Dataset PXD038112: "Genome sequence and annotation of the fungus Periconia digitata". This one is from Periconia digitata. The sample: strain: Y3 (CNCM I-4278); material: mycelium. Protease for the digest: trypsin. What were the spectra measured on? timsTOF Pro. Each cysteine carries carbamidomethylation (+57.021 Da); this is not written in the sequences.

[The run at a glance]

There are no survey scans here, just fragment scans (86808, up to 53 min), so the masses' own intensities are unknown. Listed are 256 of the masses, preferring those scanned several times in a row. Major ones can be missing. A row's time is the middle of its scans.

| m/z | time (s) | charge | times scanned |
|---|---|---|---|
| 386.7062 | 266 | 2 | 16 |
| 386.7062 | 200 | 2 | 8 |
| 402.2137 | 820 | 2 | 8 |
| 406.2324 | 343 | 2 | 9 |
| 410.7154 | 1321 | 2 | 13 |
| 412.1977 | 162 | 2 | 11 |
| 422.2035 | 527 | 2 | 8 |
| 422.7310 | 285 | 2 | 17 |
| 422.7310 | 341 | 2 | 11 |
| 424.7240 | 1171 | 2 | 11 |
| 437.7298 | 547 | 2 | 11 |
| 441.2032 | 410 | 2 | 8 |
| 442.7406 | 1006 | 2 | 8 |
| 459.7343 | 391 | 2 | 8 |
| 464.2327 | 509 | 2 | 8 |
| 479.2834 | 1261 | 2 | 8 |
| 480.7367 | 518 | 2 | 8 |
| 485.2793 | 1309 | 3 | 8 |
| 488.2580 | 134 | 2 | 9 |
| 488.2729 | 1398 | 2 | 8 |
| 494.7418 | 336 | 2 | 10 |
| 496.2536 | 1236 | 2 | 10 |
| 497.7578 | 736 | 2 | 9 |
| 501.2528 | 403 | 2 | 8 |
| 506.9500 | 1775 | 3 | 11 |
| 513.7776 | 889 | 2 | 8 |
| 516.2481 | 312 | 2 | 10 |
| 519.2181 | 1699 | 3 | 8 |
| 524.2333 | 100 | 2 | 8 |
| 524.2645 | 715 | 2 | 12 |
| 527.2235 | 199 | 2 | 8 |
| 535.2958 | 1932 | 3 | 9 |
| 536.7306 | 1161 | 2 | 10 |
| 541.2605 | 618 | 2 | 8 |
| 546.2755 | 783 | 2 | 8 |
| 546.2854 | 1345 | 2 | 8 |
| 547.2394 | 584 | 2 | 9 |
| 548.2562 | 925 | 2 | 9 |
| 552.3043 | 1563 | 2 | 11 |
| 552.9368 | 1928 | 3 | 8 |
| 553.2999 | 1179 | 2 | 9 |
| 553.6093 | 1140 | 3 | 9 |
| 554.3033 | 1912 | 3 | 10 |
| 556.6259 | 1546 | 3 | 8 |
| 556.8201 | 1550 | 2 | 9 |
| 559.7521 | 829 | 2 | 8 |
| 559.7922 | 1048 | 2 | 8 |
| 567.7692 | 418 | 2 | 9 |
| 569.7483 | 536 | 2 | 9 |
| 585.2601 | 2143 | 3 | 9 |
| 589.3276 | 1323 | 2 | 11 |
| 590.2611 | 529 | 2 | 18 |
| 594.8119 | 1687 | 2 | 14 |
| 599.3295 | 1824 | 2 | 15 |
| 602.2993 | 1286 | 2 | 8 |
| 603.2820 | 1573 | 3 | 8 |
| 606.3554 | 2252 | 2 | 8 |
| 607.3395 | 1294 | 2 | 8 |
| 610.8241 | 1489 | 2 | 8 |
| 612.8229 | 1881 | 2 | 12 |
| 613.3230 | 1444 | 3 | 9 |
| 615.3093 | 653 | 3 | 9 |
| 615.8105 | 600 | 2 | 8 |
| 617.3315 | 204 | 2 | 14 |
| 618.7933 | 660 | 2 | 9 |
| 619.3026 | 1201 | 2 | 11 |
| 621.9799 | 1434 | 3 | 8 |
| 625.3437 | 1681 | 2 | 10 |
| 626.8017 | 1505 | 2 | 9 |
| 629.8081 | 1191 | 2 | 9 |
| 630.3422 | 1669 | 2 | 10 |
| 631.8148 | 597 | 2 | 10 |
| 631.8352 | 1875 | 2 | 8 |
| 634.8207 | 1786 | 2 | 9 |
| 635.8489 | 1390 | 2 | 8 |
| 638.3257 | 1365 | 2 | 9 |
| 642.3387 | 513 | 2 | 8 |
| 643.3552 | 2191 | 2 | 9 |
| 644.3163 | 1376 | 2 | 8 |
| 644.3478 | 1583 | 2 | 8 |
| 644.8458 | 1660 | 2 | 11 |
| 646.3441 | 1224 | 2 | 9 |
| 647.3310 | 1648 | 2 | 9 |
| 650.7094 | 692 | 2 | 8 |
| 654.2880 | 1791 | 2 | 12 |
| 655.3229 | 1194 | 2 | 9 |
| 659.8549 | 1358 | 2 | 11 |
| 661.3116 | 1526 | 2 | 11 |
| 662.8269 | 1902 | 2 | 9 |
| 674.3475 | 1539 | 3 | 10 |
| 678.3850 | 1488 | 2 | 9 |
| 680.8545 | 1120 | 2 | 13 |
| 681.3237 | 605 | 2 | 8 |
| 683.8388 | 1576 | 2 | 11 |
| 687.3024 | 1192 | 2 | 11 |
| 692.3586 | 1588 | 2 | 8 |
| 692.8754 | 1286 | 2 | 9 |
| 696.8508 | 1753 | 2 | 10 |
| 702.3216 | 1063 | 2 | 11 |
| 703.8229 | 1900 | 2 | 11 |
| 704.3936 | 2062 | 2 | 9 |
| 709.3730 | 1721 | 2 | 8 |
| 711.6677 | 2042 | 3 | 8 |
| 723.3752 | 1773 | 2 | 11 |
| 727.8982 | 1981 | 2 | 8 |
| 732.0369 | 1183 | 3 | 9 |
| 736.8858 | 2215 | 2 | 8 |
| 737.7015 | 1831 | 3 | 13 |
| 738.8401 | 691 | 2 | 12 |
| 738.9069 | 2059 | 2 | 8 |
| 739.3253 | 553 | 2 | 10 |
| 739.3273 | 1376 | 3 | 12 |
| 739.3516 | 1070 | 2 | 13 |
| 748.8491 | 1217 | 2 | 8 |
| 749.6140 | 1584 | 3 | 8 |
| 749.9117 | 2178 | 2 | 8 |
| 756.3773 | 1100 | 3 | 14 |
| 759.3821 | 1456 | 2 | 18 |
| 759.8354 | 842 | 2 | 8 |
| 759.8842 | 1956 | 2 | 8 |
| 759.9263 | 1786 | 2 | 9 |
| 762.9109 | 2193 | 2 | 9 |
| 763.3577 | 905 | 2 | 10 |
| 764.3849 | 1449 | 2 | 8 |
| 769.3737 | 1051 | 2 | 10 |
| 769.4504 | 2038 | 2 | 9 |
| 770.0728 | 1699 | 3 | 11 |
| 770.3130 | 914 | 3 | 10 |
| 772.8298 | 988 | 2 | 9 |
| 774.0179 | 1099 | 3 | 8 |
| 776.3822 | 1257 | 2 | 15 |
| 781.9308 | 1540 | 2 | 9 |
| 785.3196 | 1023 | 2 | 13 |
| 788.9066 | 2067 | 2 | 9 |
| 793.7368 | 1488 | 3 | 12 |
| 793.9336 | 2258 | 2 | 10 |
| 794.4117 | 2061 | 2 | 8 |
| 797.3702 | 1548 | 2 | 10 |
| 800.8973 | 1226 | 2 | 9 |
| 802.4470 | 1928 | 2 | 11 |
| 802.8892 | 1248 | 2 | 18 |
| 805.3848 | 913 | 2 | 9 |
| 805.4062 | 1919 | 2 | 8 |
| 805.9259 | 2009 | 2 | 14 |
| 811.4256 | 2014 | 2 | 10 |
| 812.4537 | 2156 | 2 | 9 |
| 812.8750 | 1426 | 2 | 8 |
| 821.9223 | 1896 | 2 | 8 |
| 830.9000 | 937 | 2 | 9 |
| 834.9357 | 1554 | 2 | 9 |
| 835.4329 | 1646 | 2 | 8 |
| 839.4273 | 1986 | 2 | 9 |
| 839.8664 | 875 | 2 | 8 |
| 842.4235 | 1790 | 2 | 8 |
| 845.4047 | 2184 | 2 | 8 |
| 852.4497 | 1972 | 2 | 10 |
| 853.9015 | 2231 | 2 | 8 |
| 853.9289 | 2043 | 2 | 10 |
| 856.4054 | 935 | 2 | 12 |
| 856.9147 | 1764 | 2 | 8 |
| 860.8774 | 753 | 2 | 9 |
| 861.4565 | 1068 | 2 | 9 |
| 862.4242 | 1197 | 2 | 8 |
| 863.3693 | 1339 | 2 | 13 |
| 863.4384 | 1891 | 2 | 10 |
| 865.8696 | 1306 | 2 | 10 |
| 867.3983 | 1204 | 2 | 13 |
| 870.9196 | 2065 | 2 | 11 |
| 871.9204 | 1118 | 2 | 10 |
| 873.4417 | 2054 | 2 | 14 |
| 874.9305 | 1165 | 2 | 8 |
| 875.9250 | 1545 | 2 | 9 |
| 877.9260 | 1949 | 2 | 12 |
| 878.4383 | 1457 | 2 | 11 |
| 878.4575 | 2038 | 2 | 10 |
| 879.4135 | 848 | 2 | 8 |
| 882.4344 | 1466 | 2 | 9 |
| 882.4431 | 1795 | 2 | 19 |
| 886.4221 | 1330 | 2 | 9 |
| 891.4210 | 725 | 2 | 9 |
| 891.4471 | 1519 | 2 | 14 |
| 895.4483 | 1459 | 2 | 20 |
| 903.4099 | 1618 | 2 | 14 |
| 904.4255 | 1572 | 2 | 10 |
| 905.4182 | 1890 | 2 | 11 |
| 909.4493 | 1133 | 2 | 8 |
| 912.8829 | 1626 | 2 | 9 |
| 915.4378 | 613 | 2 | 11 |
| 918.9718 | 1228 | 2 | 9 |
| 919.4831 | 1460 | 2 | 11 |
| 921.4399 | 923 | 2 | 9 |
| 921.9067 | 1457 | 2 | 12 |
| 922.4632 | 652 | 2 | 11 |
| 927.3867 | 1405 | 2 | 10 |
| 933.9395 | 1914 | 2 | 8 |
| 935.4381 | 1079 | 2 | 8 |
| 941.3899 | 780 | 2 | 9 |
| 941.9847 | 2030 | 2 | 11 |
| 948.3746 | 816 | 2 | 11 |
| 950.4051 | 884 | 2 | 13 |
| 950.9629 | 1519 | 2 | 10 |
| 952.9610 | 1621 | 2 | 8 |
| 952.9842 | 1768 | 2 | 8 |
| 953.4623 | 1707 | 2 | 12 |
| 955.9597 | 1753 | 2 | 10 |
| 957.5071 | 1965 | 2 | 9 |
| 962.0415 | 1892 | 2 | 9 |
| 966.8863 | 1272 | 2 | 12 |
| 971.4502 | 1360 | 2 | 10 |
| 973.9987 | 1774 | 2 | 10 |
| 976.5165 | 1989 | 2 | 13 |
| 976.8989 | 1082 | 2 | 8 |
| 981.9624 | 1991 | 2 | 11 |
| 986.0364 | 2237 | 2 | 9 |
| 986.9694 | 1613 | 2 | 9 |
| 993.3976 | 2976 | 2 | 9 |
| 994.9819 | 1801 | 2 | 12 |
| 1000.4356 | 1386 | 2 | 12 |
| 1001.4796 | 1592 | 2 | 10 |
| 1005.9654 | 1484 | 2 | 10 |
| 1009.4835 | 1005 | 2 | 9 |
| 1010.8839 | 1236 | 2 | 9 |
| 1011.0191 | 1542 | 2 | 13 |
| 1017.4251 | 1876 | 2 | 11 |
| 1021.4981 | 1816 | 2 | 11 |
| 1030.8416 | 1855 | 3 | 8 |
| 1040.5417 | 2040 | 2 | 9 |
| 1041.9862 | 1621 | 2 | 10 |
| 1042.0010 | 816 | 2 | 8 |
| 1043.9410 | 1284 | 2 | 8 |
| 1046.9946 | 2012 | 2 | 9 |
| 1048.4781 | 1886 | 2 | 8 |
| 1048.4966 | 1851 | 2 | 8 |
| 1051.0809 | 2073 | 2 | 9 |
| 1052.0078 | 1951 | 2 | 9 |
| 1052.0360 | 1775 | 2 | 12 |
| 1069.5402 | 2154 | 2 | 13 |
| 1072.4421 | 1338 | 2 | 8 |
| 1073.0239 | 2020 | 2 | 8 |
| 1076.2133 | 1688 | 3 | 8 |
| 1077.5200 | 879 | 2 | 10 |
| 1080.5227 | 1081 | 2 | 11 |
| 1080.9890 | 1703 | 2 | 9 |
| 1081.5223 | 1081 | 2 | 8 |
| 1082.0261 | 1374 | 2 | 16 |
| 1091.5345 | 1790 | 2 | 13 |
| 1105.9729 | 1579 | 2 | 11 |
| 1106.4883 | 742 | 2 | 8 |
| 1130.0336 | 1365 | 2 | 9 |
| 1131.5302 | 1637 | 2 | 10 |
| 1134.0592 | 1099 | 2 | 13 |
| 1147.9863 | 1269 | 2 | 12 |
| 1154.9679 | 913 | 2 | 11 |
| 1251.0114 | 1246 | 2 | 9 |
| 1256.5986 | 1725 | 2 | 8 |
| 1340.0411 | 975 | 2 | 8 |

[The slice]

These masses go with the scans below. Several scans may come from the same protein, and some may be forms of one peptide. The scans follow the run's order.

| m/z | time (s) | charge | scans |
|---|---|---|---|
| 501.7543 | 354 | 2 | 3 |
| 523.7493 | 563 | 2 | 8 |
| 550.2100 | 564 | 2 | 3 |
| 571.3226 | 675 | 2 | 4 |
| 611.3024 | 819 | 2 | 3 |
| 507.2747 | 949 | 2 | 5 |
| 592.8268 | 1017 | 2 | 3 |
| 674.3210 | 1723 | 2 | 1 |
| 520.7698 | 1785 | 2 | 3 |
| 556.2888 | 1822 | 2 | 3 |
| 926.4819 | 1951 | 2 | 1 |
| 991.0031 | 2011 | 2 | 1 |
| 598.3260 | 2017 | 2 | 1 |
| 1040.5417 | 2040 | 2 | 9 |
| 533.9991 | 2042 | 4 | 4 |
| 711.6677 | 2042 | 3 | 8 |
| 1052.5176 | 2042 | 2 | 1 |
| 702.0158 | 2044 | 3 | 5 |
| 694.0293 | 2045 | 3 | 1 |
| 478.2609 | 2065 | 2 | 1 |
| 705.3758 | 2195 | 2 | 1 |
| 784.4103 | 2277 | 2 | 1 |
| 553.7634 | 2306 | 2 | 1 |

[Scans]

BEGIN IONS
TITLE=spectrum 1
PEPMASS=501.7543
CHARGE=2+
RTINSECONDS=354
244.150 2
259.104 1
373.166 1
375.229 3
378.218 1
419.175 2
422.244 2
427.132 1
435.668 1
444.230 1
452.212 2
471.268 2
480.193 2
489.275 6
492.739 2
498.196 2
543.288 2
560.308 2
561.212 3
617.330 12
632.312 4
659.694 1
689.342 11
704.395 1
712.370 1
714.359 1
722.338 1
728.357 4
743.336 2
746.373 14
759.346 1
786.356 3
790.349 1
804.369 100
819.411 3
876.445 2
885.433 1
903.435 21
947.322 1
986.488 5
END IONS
Rank 1: VVDGTSEAPK
Probability correct: 70%
Alternatives: other (prob. 30%)
Interpreted peaks:
ion	m/z
y7	689.342
y8 +D	804.369
y9 +V	903.435
b8	759.346
y8-H2O	786.356
y9-H2O	885.433

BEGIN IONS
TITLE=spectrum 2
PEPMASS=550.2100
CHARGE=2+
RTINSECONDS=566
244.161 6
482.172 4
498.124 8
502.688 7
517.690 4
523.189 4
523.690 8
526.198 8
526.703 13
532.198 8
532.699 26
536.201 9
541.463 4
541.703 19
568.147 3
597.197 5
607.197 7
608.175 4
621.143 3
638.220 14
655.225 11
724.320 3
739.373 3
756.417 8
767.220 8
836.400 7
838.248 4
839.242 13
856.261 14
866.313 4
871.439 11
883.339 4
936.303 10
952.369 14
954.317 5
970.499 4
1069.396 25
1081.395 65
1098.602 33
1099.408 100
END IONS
Rank 1: not identified

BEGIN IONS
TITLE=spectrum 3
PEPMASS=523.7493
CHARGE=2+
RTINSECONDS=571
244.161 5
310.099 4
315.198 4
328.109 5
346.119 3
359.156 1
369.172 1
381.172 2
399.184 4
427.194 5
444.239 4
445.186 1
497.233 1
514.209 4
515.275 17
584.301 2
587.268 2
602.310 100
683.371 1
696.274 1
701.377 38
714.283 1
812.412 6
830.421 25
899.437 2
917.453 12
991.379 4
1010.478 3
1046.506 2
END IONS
Rank 1: ESEVSAEAPK
Probability correct: 99%
Alternatives: none found
Interpreted peaks:
ion	m/z
y2 +PK	244.161
y3 +A	315.198
y4 +E	444.239
y5 +A	515.275
y6 +S	602.310
y7 +V	701.377
y8 +E	830.421
y9 +S	917.453
b3 +ESE	346.119
b4 +V	445.186
y6-H2O	584.301
y7-H2O	683.371
y8-H2O	812.412
y9-H2O	899.437
b3-H2O	328.109
b5-H2O	514.209
b7-H2O	714.283
internal AEAP	369.172

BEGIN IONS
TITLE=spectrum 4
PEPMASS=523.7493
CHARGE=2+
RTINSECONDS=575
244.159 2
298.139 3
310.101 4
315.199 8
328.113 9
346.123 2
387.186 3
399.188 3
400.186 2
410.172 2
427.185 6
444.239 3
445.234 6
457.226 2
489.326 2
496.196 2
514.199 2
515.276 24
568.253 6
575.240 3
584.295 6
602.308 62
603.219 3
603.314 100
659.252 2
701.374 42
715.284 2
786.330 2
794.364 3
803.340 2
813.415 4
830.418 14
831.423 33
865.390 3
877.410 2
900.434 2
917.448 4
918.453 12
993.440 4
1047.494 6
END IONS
The same precursor as scan 3 and at about the same time. The peaks in common include that scan's y2, y3, y4, y5, y6, y7, y8 and y9.
Rank 1: ESEVSAEAPK
Probability correct: 99%
Alternatives: none found
Interpreted peaks:
ion	m/z
y2 +PK	244.159
y3 +A	315.199
y4 +E	444.239
y5 +A	515.276
y6 +S	602.308
y7 +V	701.374
y8 +E	830.418
y9 +S	917.448
b3 +ESE	346.123
b8	803.340
y6-H2O	584.295
b3-H2O	328.113
internal EAP	298.139
internal EVSA	387.186

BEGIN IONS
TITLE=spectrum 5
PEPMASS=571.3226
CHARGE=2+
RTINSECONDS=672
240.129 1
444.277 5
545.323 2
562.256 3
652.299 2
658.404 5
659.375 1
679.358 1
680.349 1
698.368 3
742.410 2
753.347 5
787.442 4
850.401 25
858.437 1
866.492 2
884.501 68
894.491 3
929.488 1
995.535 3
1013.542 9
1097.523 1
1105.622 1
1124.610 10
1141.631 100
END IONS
Rank 1: KEPELTPVTK
Probability correct: 99%
Alternatives: none found
Interpreted peaks:
ion	m/z
y4	444.277
y5 +T	545.323
y6 +L	658.404
y7 +E	787.442
y8 +P	884.501
y9 +E	1013.542
b6	698.368
b8 +PV	894.491
b9 +T	995.535
y8-H2O	866.492
b2-H2O	240.129
b6-H2O	680.349
p	1141.631

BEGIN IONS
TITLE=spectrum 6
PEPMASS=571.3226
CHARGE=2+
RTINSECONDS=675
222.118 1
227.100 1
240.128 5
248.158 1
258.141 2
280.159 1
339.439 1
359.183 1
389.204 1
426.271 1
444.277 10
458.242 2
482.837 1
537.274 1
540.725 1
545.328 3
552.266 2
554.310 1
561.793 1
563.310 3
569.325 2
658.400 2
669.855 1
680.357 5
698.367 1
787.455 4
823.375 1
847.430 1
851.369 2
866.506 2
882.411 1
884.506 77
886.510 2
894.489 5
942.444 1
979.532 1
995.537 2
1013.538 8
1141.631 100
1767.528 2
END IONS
Same precursor as scan 5 and at about the same time. Recurring here: scan 5's b8, b9, y4, y5, y6, y7, y8 and y9.
Rank 1: KEPELTPVTK
Probability correct: 99%
Alternatives: none found
Interpreted peaks:
ion	m/z
y2 +TK	248.158
y4 +PV	444.277
y5 +T	545.328
y6 +L	658.400
y7 +E	787.455
y8 +P	884.506
y9 +E	1013.538
b2 +KE	258.141
b6	698.367
b8 +PV	894.489
b9 +T	995.537
y4-H2O	426.271
y8-H2O	866.506
b6-H2O	680.357
b7-H2O^2+	389.204
internal EP	227.100

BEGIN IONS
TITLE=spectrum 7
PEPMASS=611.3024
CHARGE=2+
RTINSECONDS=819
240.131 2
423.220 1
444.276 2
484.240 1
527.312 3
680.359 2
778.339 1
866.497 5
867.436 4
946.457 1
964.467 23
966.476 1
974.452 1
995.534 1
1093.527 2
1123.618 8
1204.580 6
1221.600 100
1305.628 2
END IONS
Against scan 5, this peptide measures about 79.96 Da heavier. Recurring here: that scan's y4. Moved by the same mass: that scan's b6 to 778.339, b8 to 974.452, y8 to 964.467.
Rank 1: KEPELT(ph)PVTK
Probability correct: 98%
Alternatives: none found
Interpreted peaks:
ion	m/z
y4	444.276
y7 +ELT(ph)	867.436
y8 +P	964.467
y9 +E	1093.527
b4	484.240
b6 +LT(ph)	778.339
b8 +PV	974.452
y5-H3PO4	527.312
y8-H3PO4	866.497
y8-H2O	946.457
y9-H3PO4	995.534
b2-H2O	240.131
b6-H3PO4	680.359

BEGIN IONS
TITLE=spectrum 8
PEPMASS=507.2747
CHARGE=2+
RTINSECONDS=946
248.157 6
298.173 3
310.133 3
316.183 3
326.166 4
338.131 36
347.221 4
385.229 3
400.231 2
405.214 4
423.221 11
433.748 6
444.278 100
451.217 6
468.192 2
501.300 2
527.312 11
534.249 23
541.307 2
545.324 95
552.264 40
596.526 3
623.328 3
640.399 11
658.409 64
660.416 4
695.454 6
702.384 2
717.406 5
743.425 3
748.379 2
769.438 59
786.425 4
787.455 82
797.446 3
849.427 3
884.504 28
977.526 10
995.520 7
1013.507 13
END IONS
Against scan 5, this peptide measures about 128.10 Da lighter. The peaks in common include that scan's y4, y5, y6, y7 and y8.
Rank 1: EPELTPVTK
Probability correct: 99%
Alternatives: none found
Interpreted peaks:
ion	m/z
y2 +TK	248.157
y3 +V	347.221
y4 +P	444.278
y5 +T	545.324
y6 +L	658.409
y7 +E	787.455
y8 +P	884.504
y5-H2O	527.312
y6-H2O	640.399
y7-H2O	769.438
y7-H2O^2+	385.229
y8-H2O^2+	433.748
b3-H2O	338.131
b4-H2O	451.217
b5-H2O	552.264
b7-H2O	748.379
b8-H2O	849.427
internal TPV	298.173

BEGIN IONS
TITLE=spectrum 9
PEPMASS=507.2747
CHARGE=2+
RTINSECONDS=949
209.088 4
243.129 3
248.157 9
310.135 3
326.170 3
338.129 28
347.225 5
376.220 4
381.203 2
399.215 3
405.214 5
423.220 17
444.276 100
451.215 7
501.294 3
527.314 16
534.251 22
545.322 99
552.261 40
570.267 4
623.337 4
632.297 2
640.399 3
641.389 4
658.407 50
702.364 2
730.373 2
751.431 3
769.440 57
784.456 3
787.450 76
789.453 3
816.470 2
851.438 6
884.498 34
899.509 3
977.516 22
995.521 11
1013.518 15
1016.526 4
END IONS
Same precursor as scan 8 and at about the same time. Shared peaks include that scan's y2, y3, y4, y5, y6, y7 and y8.
Rank 1: EPELTPVTK
Probability correct: 99%
Alternatives: none found
Interpreted peaks:
ion	m/z
y2 +TK	248.157
y3 +V	347.225
y4 +P	444.276
y5 +T	545.322
y6 +L	658.407
y7 +E	787.450
y8 +P	884.498
b5	570.267
y5-H2O	527.314
y6-H2O	640.399
y7-H2O	769.440
b2-H2O	209.088
b3-H2O	338.129
b4-H2O	451.215
b5-H2O	552.261
internal EL	243.129

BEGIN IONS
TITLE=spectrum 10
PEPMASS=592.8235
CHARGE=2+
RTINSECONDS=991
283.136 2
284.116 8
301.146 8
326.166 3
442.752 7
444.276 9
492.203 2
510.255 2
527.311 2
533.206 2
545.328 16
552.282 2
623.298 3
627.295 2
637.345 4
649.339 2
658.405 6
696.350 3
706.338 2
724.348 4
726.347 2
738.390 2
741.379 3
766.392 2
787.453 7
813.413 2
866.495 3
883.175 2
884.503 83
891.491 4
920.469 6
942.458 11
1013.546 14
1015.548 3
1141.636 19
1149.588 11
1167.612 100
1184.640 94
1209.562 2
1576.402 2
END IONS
Compared with scan 5, the neutral mass is about 43.00 Da heavier. Shared peaks include scan 5's y4, y5, y6, y7, y8 and y9. Moved by the same mass: scan 5's b6 to 741.379.
Rank 1: (carb)-KEPELTPVTK
Probability correct: 90%
Alternatives: none found
Interpreted peaks:
ion	m/z
y4	444.276
y5 +T	545.328
y6 +L	658.405
y7 +E	787.453
y8 +P	884.503
y8^2+	442.752
y9 +E	1013.546
b2 +(carb)-KE	301.146
b6	741.379
y5-H2O	527.311
y8-H2O	866.495
b2-H2O	283.136
b5-NH3	623.298
b6-NH3	724.348
b8-NH3	920.469
p	1184.640

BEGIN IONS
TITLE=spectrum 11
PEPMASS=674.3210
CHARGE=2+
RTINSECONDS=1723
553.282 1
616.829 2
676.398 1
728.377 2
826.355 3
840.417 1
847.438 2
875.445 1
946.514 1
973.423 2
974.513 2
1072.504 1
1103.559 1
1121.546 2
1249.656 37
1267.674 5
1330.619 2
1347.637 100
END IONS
Rank 1: RAS(ph)IFGNFVEK
Probability correct: 85%
Alternatives: other (prob. 15%)
Interpreted peaks:
ion	m/z
y7	840.417
b7	826.355
b8 +F	973.423
b9 +V	1072.504
b7-H3PO4	728.377
b8-H3PO4	875.445
b9-H3PO4	974.513
b10-H3PO4	1103.559
p	1347.637

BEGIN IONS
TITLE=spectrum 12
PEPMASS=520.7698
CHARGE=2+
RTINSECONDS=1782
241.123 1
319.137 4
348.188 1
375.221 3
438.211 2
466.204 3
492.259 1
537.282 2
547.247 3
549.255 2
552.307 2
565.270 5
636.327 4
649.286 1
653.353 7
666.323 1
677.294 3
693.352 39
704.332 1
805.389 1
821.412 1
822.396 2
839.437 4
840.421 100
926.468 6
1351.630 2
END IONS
Rank 1: SIFGNFVEK
Probability correct: 99%
Alternatives: none found
Interpreted peaks:
ion	m/z
y3 +VEK	375.221
y5 +NF	636.327
y6 +G	693.352
y7 +F	840.421
b3 +SIF	348.188
b6 +GNF	666.323
y7-H2O	822.396
b6-NH3	649.286
internal FGN	319.137
internal FGNF	466.204

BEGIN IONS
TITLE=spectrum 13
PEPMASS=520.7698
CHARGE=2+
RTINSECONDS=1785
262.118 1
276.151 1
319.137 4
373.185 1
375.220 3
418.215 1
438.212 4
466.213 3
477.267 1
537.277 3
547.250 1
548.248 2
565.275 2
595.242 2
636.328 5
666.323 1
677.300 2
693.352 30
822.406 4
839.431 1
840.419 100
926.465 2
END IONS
Same precursor as scan 12 and at about the same time. The peaks in common include that scan's b6, y3, y5, y6 and y7.
Rank 1: SIFGNFVEK
Probability correct: 99%
Alternatives: none found
Interpreted peaks:
ion	m/z
y2 +EK	276.151
y3 +V	375.220
y5 +NF	636.328
y6 +G	693.352
y7 +F	840.419
y8^2+ +I	477.267
b6	666.323
y7-H2O	822.406
internal NF	262.118
internal FGN	319.137

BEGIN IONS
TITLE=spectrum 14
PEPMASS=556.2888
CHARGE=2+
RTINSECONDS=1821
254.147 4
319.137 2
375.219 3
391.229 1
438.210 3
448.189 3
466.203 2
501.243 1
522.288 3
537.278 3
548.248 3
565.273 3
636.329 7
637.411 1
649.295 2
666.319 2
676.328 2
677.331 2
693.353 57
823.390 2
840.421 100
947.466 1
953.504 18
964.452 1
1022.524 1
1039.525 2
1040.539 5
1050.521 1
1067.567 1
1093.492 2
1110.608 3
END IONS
Compared with scan 12, the neutral mass is about 71.04 Da heavier. The peaks in common include that scan's y3, y5, y6 and y7.
Rank 1: ASIFGNFVEK
Probability correct: 99%
Alternatives: none found
Interpreted peaks:
ion	m/z
y3 +VEK	375.219
y4 +F	522.288
y5 +N	636.329
y6 +G	693.353
y7 +F	840.421
y8 +I	953.504
y9 +S	1040.539
y6-NH3	676.328
y7-NH3	823.390
y9-H2O	1022.524
b3-H2O	254.147
b9-H2O	947.466
internal FGN	319.137
internal FGNF	466.203

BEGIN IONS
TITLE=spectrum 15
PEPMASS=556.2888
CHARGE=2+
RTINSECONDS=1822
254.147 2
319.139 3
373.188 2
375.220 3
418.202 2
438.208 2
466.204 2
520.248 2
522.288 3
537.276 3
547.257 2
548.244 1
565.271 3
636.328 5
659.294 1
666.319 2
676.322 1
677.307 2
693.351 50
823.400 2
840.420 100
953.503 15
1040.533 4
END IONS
Same precursor as scan 14 and at about the same time. The peaks in common include scan 14's y3, y4, y5, y6, y7, y8 and y9.
Rank 1: ASIFGNFVEK
Probability correct: 99%
Alternatives: none found
Interpreted peaks:
ion	m/z
y3 +VEK	375.220
y4 +F	522.288
y5 +N	636.328
y6 +G	693.351
y7 +F	840.420
y8 +I	953.503
y9 +S	1040.533
y6-NH3	676.322
y7-NH3	823.400
b3-H2O	254.147
internal FGN	319.139
internal GNFV	418.202
internal FGNF	466.204

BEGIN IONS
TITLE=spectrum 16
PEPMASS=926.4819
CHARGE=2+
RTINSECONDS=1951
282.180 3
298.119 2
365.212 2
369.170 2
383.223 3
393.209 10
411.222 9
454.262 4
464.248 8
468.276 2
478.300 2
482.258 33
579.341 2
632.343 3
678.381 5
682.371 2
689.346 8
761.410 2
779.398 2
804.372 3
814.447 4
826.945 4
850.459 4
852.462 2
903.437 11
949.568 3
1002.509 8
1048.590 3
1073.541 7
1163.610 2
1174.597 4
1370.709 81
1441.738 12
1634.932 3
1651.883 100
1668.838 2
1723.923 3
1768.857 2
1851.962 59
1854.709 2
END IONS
Rank 1: EAPLAPVTAVVDGTSEAPK
Probability correct: 99%
Alternatives: none found
Interpreted peaks:
ion	m/z
y7	689.346
y8 +D	804.372
y9 +V	903.437
y10 +V	1002.509
y11 +A	1073.541
y12 +T	1174.597
y14 +PV	1370.709
y15 +A	1441.738
y17 +PL	1651.883
b4	411.222
b5 +A	482.258
b7 +PV	678.381
b9 +TA	850.459
b11 +VV	1048.590
b12 +D	1163.610
b4-H2O	393.209
b5-H2O	464.248
b8-H2O	761.410
a5	454.262
p	1851.962
internal APL	282.180
internal PVTAV	468.276
internal PLAPV	478.300

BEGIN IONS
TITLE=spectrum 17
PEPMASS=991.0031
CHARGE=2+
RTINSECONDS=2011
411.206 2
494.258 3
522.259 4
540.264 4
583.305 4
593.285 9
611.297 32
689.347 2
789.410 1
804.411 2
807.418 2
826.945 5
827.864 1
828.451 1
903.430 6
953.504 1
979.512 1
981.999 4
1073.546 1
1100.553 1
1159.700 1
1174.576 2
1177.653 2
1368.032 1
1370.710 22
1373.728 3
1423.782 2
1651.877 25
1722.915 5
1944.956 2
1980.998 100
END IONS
Relative to scan 16, this peptide measures about 129.04 Da heavier. Recurring here: scan 16's y7, y9, y11, y12, y14 and y17. Moved by the same mass: that scan's b4 to 540.264 (b5 here), b5 to 611.297 (b6 here), b7 to 807.418 (b8 here), b9 to 979.512 (b10 here), b11 to 1177.653 (b12 here).
Rank 1: EEAPLAPVTAVVDGTSEAPK
Probability correct: 99%
Alternatives: none found
Interpreted peaks:
ion	m/z
y7	689.347
y9 +VD	903.430
y11 +AV	1073.546
y12 +T	1174.576
y14 +PV	1370.710
y17 +PLA	1651.877
y18 +A	1722.915
b5	540.264
b6 +A	611.297
b8 +PV	807.418
b10 +TA	979.512
b12 +VV	1177.653
b5-H2O	522.259
b6-H2O	593.285
b8-H2O	789.410
a6	583.305
p-H2O^2+	981.999
p	1980.998

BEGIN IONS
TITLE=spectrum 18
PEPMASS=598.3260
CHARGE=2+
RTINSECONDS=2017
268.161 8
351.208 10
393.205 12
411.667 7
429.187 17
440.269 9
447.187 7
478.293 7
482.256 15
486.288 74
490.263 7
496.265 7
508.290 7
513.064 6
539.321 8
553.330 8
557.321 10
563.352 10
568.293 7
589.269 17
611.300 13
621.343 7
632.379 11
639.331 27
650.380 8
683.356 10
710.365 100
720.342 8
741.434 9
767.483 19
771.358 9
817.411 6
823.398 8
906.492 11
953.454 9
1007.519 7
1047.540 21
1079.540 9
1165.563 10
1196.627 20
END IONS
Rank 1: VEEAPLAPVTAV
Probability correct: 70%
Alternatives: other (prob. 30%)
Interpreted peaks:
ion	m/z
y5	486.288
y6 +A	557.321
b4	429.187
b6 +PL	639.331
b7 +A	710.365
b9 +PV	906.492
b10 +T	1007.519
y6-H2O	539.321
internal APV	268.161

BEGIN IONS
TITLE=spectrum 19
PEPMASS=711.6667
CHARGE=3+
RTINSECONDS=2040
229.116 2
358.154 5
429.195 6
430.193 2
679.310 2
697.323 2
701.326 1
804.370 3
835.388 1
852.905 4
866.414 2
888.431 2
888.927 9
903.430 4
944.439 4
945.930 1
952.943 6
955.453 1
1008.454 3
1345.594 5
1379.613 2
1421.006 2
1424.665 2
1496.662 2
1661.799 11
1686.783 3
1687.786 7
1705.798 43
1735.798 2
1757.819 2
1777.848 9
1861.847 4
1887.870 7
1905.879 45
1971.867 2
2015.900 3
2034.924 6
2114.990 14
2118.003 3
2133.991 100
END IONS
Rank 1: VEEAPLAPVTAVVDGTSEAPK with an iron(III) ion in place of three protons (+52.911 Da); the site is not settled
Probability correct: 25%
Alternatives: other (prob. 75%)
Interpreted peaks:
ion	m/z
y16^2+	804.370
y17^2+ +P	852.905
y18^2+ +A	888.431
y19^2+ +E	952.943
b2 +VE	229.116
b3 +E	358.154
b4 +A	429.195
y17-H2O	1686.783
y17-NH3	1687.786
y18-H2O	1757.819
y19-NH3	1887.870
y19-NH3^2+	944.439
y20-H2O	2015.900
y20-H2O^2+	1008.454

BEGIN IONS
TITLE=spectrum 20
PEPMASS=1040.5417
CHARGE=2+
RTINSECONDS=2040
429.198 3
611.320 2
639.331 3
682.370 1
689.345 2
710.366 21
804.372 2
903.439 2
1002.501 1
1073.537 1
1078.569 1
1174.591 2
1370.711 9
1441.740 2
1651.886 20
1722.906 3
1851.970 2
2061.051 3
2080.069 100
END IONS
Relative to scan 17, the neutral mass is about 99.08 Da heavier. Shared peaks include scan 17's y7, y9, y11, y12, y14, y17 and y18. Shifted by that mass: that scan's b5 to 639.331 (b6 here), b6 to 710.366 (b7 here), b10 to 1078.569 (b11 here).
Rank 1: VEEAPLAPVTAVVDGTSEAPK
Probability correct: 99%
Alternatives: none found
Interpreted peaks:
ion	m/z
y7	689.345
y8 +D	804.372
y9 +V	903.439
y10 +V	1002.501
y11 +A	1073.537
y12 +T	1174.591
y14 +PV	1370.711
y15 +A	1441.740
y17 +PL	1651.886
y18 +A	1722.906
y19 +E	1851.970
b4	429.198
b6 +PL	639.331
b7 +A	710.366
b11	1078.569
a7	682.370
p	2080.069

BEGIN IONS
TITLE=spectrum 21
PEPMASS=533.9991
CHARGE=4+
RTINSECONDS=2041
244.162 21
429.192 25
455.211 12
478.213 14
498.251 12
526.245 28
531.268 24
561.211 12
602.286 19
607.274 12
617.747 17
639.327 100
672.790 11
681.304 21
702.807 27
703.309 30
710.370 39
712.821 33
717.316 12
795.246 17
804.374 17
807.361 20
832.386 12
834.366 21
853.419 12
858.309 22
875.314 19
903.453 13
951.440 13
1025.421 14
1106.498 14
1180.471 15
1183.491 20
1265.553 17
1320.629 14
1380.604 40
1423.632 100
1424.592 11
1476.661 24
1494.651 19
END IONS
Rank 1: VEEAPLAPVTAVVDGTSEAPK, carrying an iron(III) ion in place of three protons (+52.911 Da) at an undetermined site
Probability correct: 40%
Alternatives: other (prob. 60%)
Interpreted peaks:
ion	m/z
y2 +PK	244.162
y5 +SEA	531.268
y14	1423.632
y15 +A	1494.651
y16^2+ +L	804.374
b4	429.192
b5 +P	526.245
b6 +L	639.327
b7 +A	710.370
y14-H2O^2+	703.309
y15-H2O	1476.661
a5	498.251

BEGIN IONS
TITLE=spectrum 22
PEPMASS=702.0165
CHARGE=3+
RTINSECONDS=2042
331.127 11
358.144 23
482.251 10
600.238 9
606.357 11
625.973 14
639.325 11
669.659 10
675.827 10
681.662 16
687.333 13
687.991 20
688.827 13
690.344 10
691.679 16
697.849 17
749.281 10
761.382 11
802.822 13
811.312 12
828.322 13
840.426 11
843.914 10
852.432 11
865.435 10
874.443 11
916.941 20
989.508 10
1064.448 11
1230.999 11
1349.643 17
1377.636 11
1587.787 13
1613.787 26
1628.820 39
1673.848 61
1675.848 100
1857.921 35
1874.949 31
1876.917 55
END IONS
Rank 1: no reliable match

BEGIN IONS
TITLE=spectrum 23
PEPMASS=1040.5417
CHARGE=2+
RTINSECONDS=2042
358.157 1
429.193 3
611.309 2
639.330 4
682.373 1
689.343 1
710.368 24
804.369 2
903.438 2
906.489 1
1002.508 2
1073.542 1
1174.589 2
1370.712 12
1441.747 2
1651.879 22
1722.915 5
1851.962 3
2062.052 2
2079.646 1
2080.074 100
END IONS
The same precursor as scan 20 and at about the same time. The peaks in common include scan 20's y10, y11, y12, y14, y15, y17, y18 and y19.
Rank 1: VEEAPLAPVTAVVDGTSEAPK
Probability correct: 99%
Alternatives: none found
Interpreted peaks:
ion	m/z
y7	689.343
y8 +D	804.369
y9 +V	903.438
y10 +V	1002.508
y11 +A	1073.542
y12 +T	1174.589
y14 +PV	1370.712
y15 +A	1441.747
y17 +PL	1651.879
y18 +A	1722.915
y19 +E	1851.962
b3 +VEE	358.157
b4 +A	429.193
b6 +PL	639.330
b7 +A	710.368
b9 +PV	906.489
a7	682.373
p	2080.074

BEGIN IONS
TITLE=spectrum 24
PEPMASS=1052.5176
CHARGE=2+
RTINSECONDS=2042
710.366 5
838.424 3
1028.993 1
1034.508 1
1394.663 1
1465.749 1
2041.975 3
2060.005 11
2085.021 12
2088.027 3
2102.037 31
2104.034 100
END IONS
Rank 1: VEEAPLAPVTAVVDGTSEAPK with an aluminium ion in place of three protons (+23.958 Da); the site is not settled
Probability correct: 40%
Alternatives: other (prob. 60%)
Interpreted peaks:
ion	m/z
y14	1394.663
y17^2+ +PLA	838.424
b7	710.366
p	2104.034

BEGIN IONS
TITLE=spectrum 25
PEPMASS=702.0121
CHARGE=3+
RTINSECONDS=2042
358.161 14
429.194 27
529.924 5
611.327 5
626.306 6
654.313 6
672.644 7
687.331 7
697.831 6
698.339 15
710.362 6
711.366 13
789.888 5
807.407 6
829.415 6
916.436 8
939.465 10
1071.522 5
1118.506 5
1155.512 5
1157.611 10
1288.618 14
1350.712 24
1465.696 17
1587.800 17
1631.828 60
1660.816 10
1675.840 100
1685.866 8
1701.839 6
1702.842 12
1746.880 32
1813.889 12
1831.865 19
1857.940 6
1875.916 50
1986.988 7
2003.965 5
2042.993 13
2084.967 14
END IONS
Rank 1: VEEAPLAPVTAVVDGTSEAPK with an aluminium ion in place of three protons (+23.958 Da) (unlocalised)
Probability correct: 40%
Alternatives: other (prob. 60%)
Interpreted peaks:
ion	m/z
y14^2+	697.831
y15 +A	1465.696
y16^2+ +L	789.888
y17 +P	1675.840
y18 +A	1746.880
y19 +E	1875.916
b3 +VEE	358.161
b4 +A	429.194
b7 +PLA	710.362
b8 +P	807.407
b17	1660.816
y17-H2O^2+	829.415
y19-H2O	1857.940
y20-H2O	1986.988

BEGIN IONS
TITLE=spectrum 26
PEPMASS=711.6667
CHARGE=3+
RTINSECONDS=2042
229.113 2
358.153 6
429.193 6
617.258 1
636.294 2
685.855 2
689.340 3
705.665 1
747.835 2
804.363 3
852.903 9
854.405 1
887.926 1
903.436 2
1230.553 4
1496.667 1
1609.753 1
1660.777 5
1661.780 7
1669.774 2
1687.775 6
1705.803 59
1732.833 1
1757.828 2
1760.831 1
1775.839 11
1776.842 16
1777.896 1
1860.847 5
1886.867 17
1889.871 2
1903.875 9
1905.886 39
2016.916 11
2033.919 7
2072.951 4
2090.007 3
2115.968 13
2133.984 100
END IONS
Rank 1: unassigned

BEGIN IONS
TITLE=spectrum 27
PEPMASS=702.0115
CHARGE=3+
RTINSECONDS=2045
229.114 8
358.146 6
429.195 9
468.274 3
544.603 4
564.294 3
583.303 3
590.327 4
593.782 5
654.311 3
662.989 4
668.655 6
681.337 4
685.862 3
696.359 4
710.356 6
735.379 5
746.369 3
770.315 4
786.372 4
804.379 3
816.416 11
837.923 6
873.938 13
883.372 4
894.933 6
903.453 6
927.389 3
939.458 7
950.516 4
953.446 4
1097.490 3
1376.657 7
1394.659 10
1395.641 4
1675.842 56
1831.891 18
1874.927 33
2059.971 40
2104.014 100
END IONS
Rank 1: VEEAPLAPVTAVVDGTSEAPK and an aluminium ion in place of three protons (+23.958 Da), position not fixed by the fragments
Probability correct: 40%
Alternatives: other (prob. 60%)
Interpreted peaks:
ion	m/z
y9	927.389
y11 +AV	1097.490
y14 +PVT	1394.659
y17 +PLA	1675.842
y18^2+ +A	873.938
b2 +VE	229.114
b4 +EA	429.195
b7 +PLA	710.356
y14-H2O	1376.657
p	2104.014
internal PVTAV	468.274

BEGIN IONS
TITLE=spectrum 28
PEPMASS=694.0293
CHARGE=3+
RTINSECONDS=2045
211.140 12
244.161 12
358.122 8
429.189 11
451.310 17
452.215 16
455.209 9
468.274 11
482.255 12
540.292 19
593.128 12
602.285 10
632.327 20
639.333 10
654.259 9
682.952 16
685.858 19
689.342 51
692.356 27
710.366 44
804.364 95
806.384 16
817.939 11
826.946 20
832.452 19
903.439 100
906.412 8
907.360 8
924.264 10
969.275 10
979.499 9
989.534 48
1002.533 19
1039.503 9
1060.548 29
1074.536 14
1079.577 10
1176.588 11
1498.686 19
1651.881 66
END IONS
Same neutral mass as scan 20, at another charge and at about the same time. The peaks in common include that scan's b4, b6, b7, y7, y8, y9 and y17.
Rank 1: VEEAPLAPVTAVVDGTSEAPK
Probability correct: 90%
Alternatives: none found
Interpreted peaks:
ion	m/z
y2 +PK	244.161
y6	632.327
y7 +G	689.342
y8 +D	804.364
y9 +V	903.439
y9^2+	452.215
y14^2+	685.858
y17 +PLA	1651.881
b4	429.189
b6 +PL	639.333
b7 +A	710.366
y17-NH3^2+	817.939
b7-H2O	692.356
b10-H2O	989.534
b11-H2O	1060.548

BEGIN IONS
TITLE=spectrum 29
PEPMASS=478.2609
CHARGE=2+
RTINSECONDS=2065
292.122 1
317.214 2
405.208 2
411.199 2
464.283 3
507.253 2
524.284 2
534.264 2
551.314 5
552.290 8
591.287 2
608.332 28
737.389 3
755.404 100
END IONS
Rank 1: SIFGSFLGK
Probability correct: 99%
Alternatives: none found
Interpreted peaks:
ion	m/z
y3 +LGK	317.214
y4 +F	464.283
y5 +S	551.314
y6 +G	608.332
y7 +F	755.404
b4	405.208
y7-H2O	737.389

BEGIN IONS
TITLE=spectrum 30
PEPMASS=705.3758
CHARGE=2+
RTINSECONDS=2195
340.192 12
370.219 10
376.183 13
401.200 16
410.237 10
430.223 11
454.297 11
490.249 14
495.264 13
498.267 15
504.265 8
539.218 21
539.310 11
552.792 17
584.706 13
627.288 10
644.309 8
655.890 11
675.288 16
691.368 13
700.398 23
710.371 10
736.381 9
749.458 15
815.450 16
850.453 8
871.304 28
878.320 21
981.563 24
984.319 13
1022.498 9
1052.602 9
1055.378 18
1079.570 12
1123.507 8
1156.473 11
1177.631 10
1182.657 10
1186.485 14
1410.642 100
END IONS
Relative to scan 20, this peptide measures about 670.33 Da lighter. The peaks in common include scan 20's b7. Moved by the same mass: that scan's y12 to 504.265 (y5 here), y17 to 981.563 (y10 here).
Rank 1: VEEAPLAPVTAVVD
Probability correct: 85%
Alternatives: other (prob. 15%)
Interpreted peaks:
ion	m/z
y5	504.265
y7 +PV	700.398
y10 +PLA	981.563
y11 +A	1052.602
b7	710.371
b12	1177.631

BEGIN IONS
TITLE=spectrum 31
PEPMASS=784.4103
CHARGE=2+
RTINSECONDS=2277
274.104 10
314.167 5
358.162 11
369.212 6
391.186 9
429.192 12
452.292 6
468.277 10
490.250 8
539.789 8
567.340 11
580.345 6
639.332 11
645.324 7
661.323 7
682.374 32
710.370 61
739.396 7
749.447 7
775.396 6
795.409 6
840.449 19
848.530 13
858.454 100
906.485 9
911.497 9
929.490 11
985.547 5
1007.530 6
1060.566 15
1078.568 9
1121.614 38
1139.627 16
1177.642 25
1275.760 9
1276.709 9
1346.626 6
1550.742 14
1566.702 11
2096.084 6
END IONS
Compared with scan 30, this peptide measures about 158.07 Da heavier. Shared peaks include scan 30's b7 and b12. Shifted by that mass: that scan's y7 to 858.454 (y9 here), y10 to 1139.627 (y12 here).
Rank 1: VEEAPLAPVTAVVDGT
Probability correct: 99%
Alternatives: none found
Interpreted peaks:
ion	m/z
y4	391.186
y5 +V	490.250
y9	858.454
y10 +A	929.490
y12 +PL	1139.627
b3 +VEE	358.162
b4 +A	429.192
b6 +PL	639.332
b7 +A	710.370
b9 +PV	906.485
b10 +T	1007.530
b11 +A	1078.568
b12 +V	1177.642
b13 +V	1276.709
y3-H2O	274.104
y9-H2O	840.449
y12-H2O	1121.614
b11-H2O	1060.566
a7	682.374
internal VVD	314.167
internal APVT	369.212
internal PVTAV	468.277

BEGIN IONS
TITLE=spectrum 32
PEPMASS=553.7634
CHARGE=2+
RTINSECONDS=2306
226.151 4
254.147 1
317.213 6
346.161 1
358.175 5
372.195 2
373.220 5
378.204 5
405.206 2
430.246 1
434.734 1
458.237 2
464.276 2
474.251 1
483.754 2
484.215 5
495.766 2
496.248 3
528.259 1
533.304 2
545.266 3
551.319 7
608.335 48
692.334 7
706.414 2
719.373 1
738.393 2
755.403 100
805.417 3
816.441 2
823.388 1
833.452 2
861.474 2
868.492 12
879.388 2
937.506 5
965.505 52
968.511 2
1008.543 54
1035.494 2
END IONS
Relative to scan 29, the neutral mass is about 151.01 Da heavier. Shared peaks include that scan's y3, y4, y5, y6 and y7.
Rank 1: AS(ph)IFGSFLGK
Probability correct: 98%
Alternatives: none found
Interpreted peaks:
ion	m/z
y3 +LGK	317.213
y4 +F	464.276
y5 +S	551.319
y6 +G	608.335
y7 +F	755.403
y7^2+	378.204
y8 +I	868.492
y9 +S(ph)	1035.494
y5-H2O	533.304
y7-NH3	738.393
y9-H3PO4	937.506
b3-H3PO4	254.147
b5-H3PO4	458.237
b6-H3PO4	545.266
b7-H3PO4	692.334
b8-H3PO4	805.417

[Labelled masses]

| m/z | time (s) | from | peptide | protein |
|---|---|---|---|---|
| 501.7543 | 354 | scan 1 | VVDGTSEAPK (uncertain) | PH domain-containing protein (A0A9W4U303), if the peptide is right |
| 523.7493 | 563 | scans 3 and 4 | ESEVSAEAPK | PH domain-containing protein (A0A9W4U303) |
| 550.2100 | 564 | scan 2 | unknown | - |
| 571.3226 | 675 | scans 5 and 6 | KEPELTPVTK | PH domain-containing protein (A0A9W4U303) |
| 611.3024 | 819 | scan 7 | KEPELT(ph)PVTK | PH domain-containing protein (A0A9W4U303) |
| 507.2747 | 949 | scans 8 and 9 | EPELTPVTK | PH domain-containing protein (A0A9W4U303) |
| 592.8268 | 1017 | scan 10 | (carb)-KEPELTPVTK | PH domain-containing protein (A0A9W4U303) |
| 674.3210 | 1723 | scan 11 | RAS(ph)IFGNFVEK | PH domain-containing protein (A0A9W4U303) |
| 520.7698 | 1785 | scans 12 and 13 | SIFGNFVEK | PH domain-containing protein (A0A9W4U303) |
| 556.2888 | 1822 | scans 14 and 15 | ASIFGNFVEK | PH domain-containing protein (A0A9W4U303) |
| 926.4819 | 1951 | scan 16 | EAPLAPVTAVVDGTSEAPK | PH domain-containing protein (A0A9W4U303) |
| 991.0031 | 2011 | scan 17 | EEAPLAPVTAVVDGTSEAPK | PH domain-containing protein (A0A9W4U303) |
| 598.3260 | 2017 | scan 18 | VEEAPLAPVTAV (uncertain) | PH domain-containing protein (A0A9W4U303), if the peptide is right |
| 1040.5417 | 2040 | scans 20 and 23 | VEEAPLAPVTAVVDGTSEAPK | PH domain-containing protein (A0A9W4U303) |
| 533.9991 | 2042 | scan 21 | VEEAPLAPVTAVVDGTSEAPK with an iron(III) ion in place of three protons (+52.911 Da); the site is not settled (only a guess) | PH domain-containing protein (A0A9W4U303), if the peptide is right |
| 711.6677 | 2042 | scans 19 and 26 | VEEAPLAPVTAVVDGTSEAPK + an iron(III) ion in place of three protons (+52.911 Da) (site open) (only a guess) | PH domain-containing protein (A0A9W4U303), if the peptide is right |
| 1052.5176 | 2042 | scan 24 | VEEAPLAPVTAVVDGTSEAPK plus an aluminium ion in place of three protons (+23.958 Da), site not determined (only a guess) | PH domain-containing protein (A0A9W4U303), if the peptide is right |
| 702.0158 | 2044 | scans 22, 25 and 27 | VEEAPLAPVTAVVDGTSEAPK + an aluminium ion in place of three protons (+23.958 Da) (site open) (only a guess) | PH domain-containing protein (A0A9W4U303), if the peptide is right |
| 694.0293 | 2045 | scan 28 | VEEAPLAPVTAVVDGTSEAPK | PH domain-containing protein (A0A9W4U303) |
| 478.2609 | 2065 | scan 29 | SIFGSFLGK | PH domain-containing protein (A0A9W4U303) |
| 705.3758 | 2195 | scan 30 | VEEAPLAPVTAVVD | PH domain-containing protein (A0A9W4U303) |
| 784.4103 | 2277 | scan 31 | VEEAPLAPVTAVVDGT | PH domain-containing protein (A0A9W4U303) |
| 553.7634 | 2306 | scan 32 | AS(ph)IFGSFLGK | PH domain-containing protein (A0A9W4U303) |

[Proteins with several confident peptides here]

- Scans 3, 4, 5, 6, 7, 8, 9, 10, 11, 12, 13, 14, 15, 16, 17, 20, 23, 28, 29, 30, 31 and 32: 13 peptides of PH domain-containing protein (PDIGIT_LOCUS1095, A0A9W4U303). These scans cover residues 302-311, 400-410, 419-438 and 445-465 of its 684 residues. Scans 1, 18, 19, 21, 24, 25 and 27 may belong here too.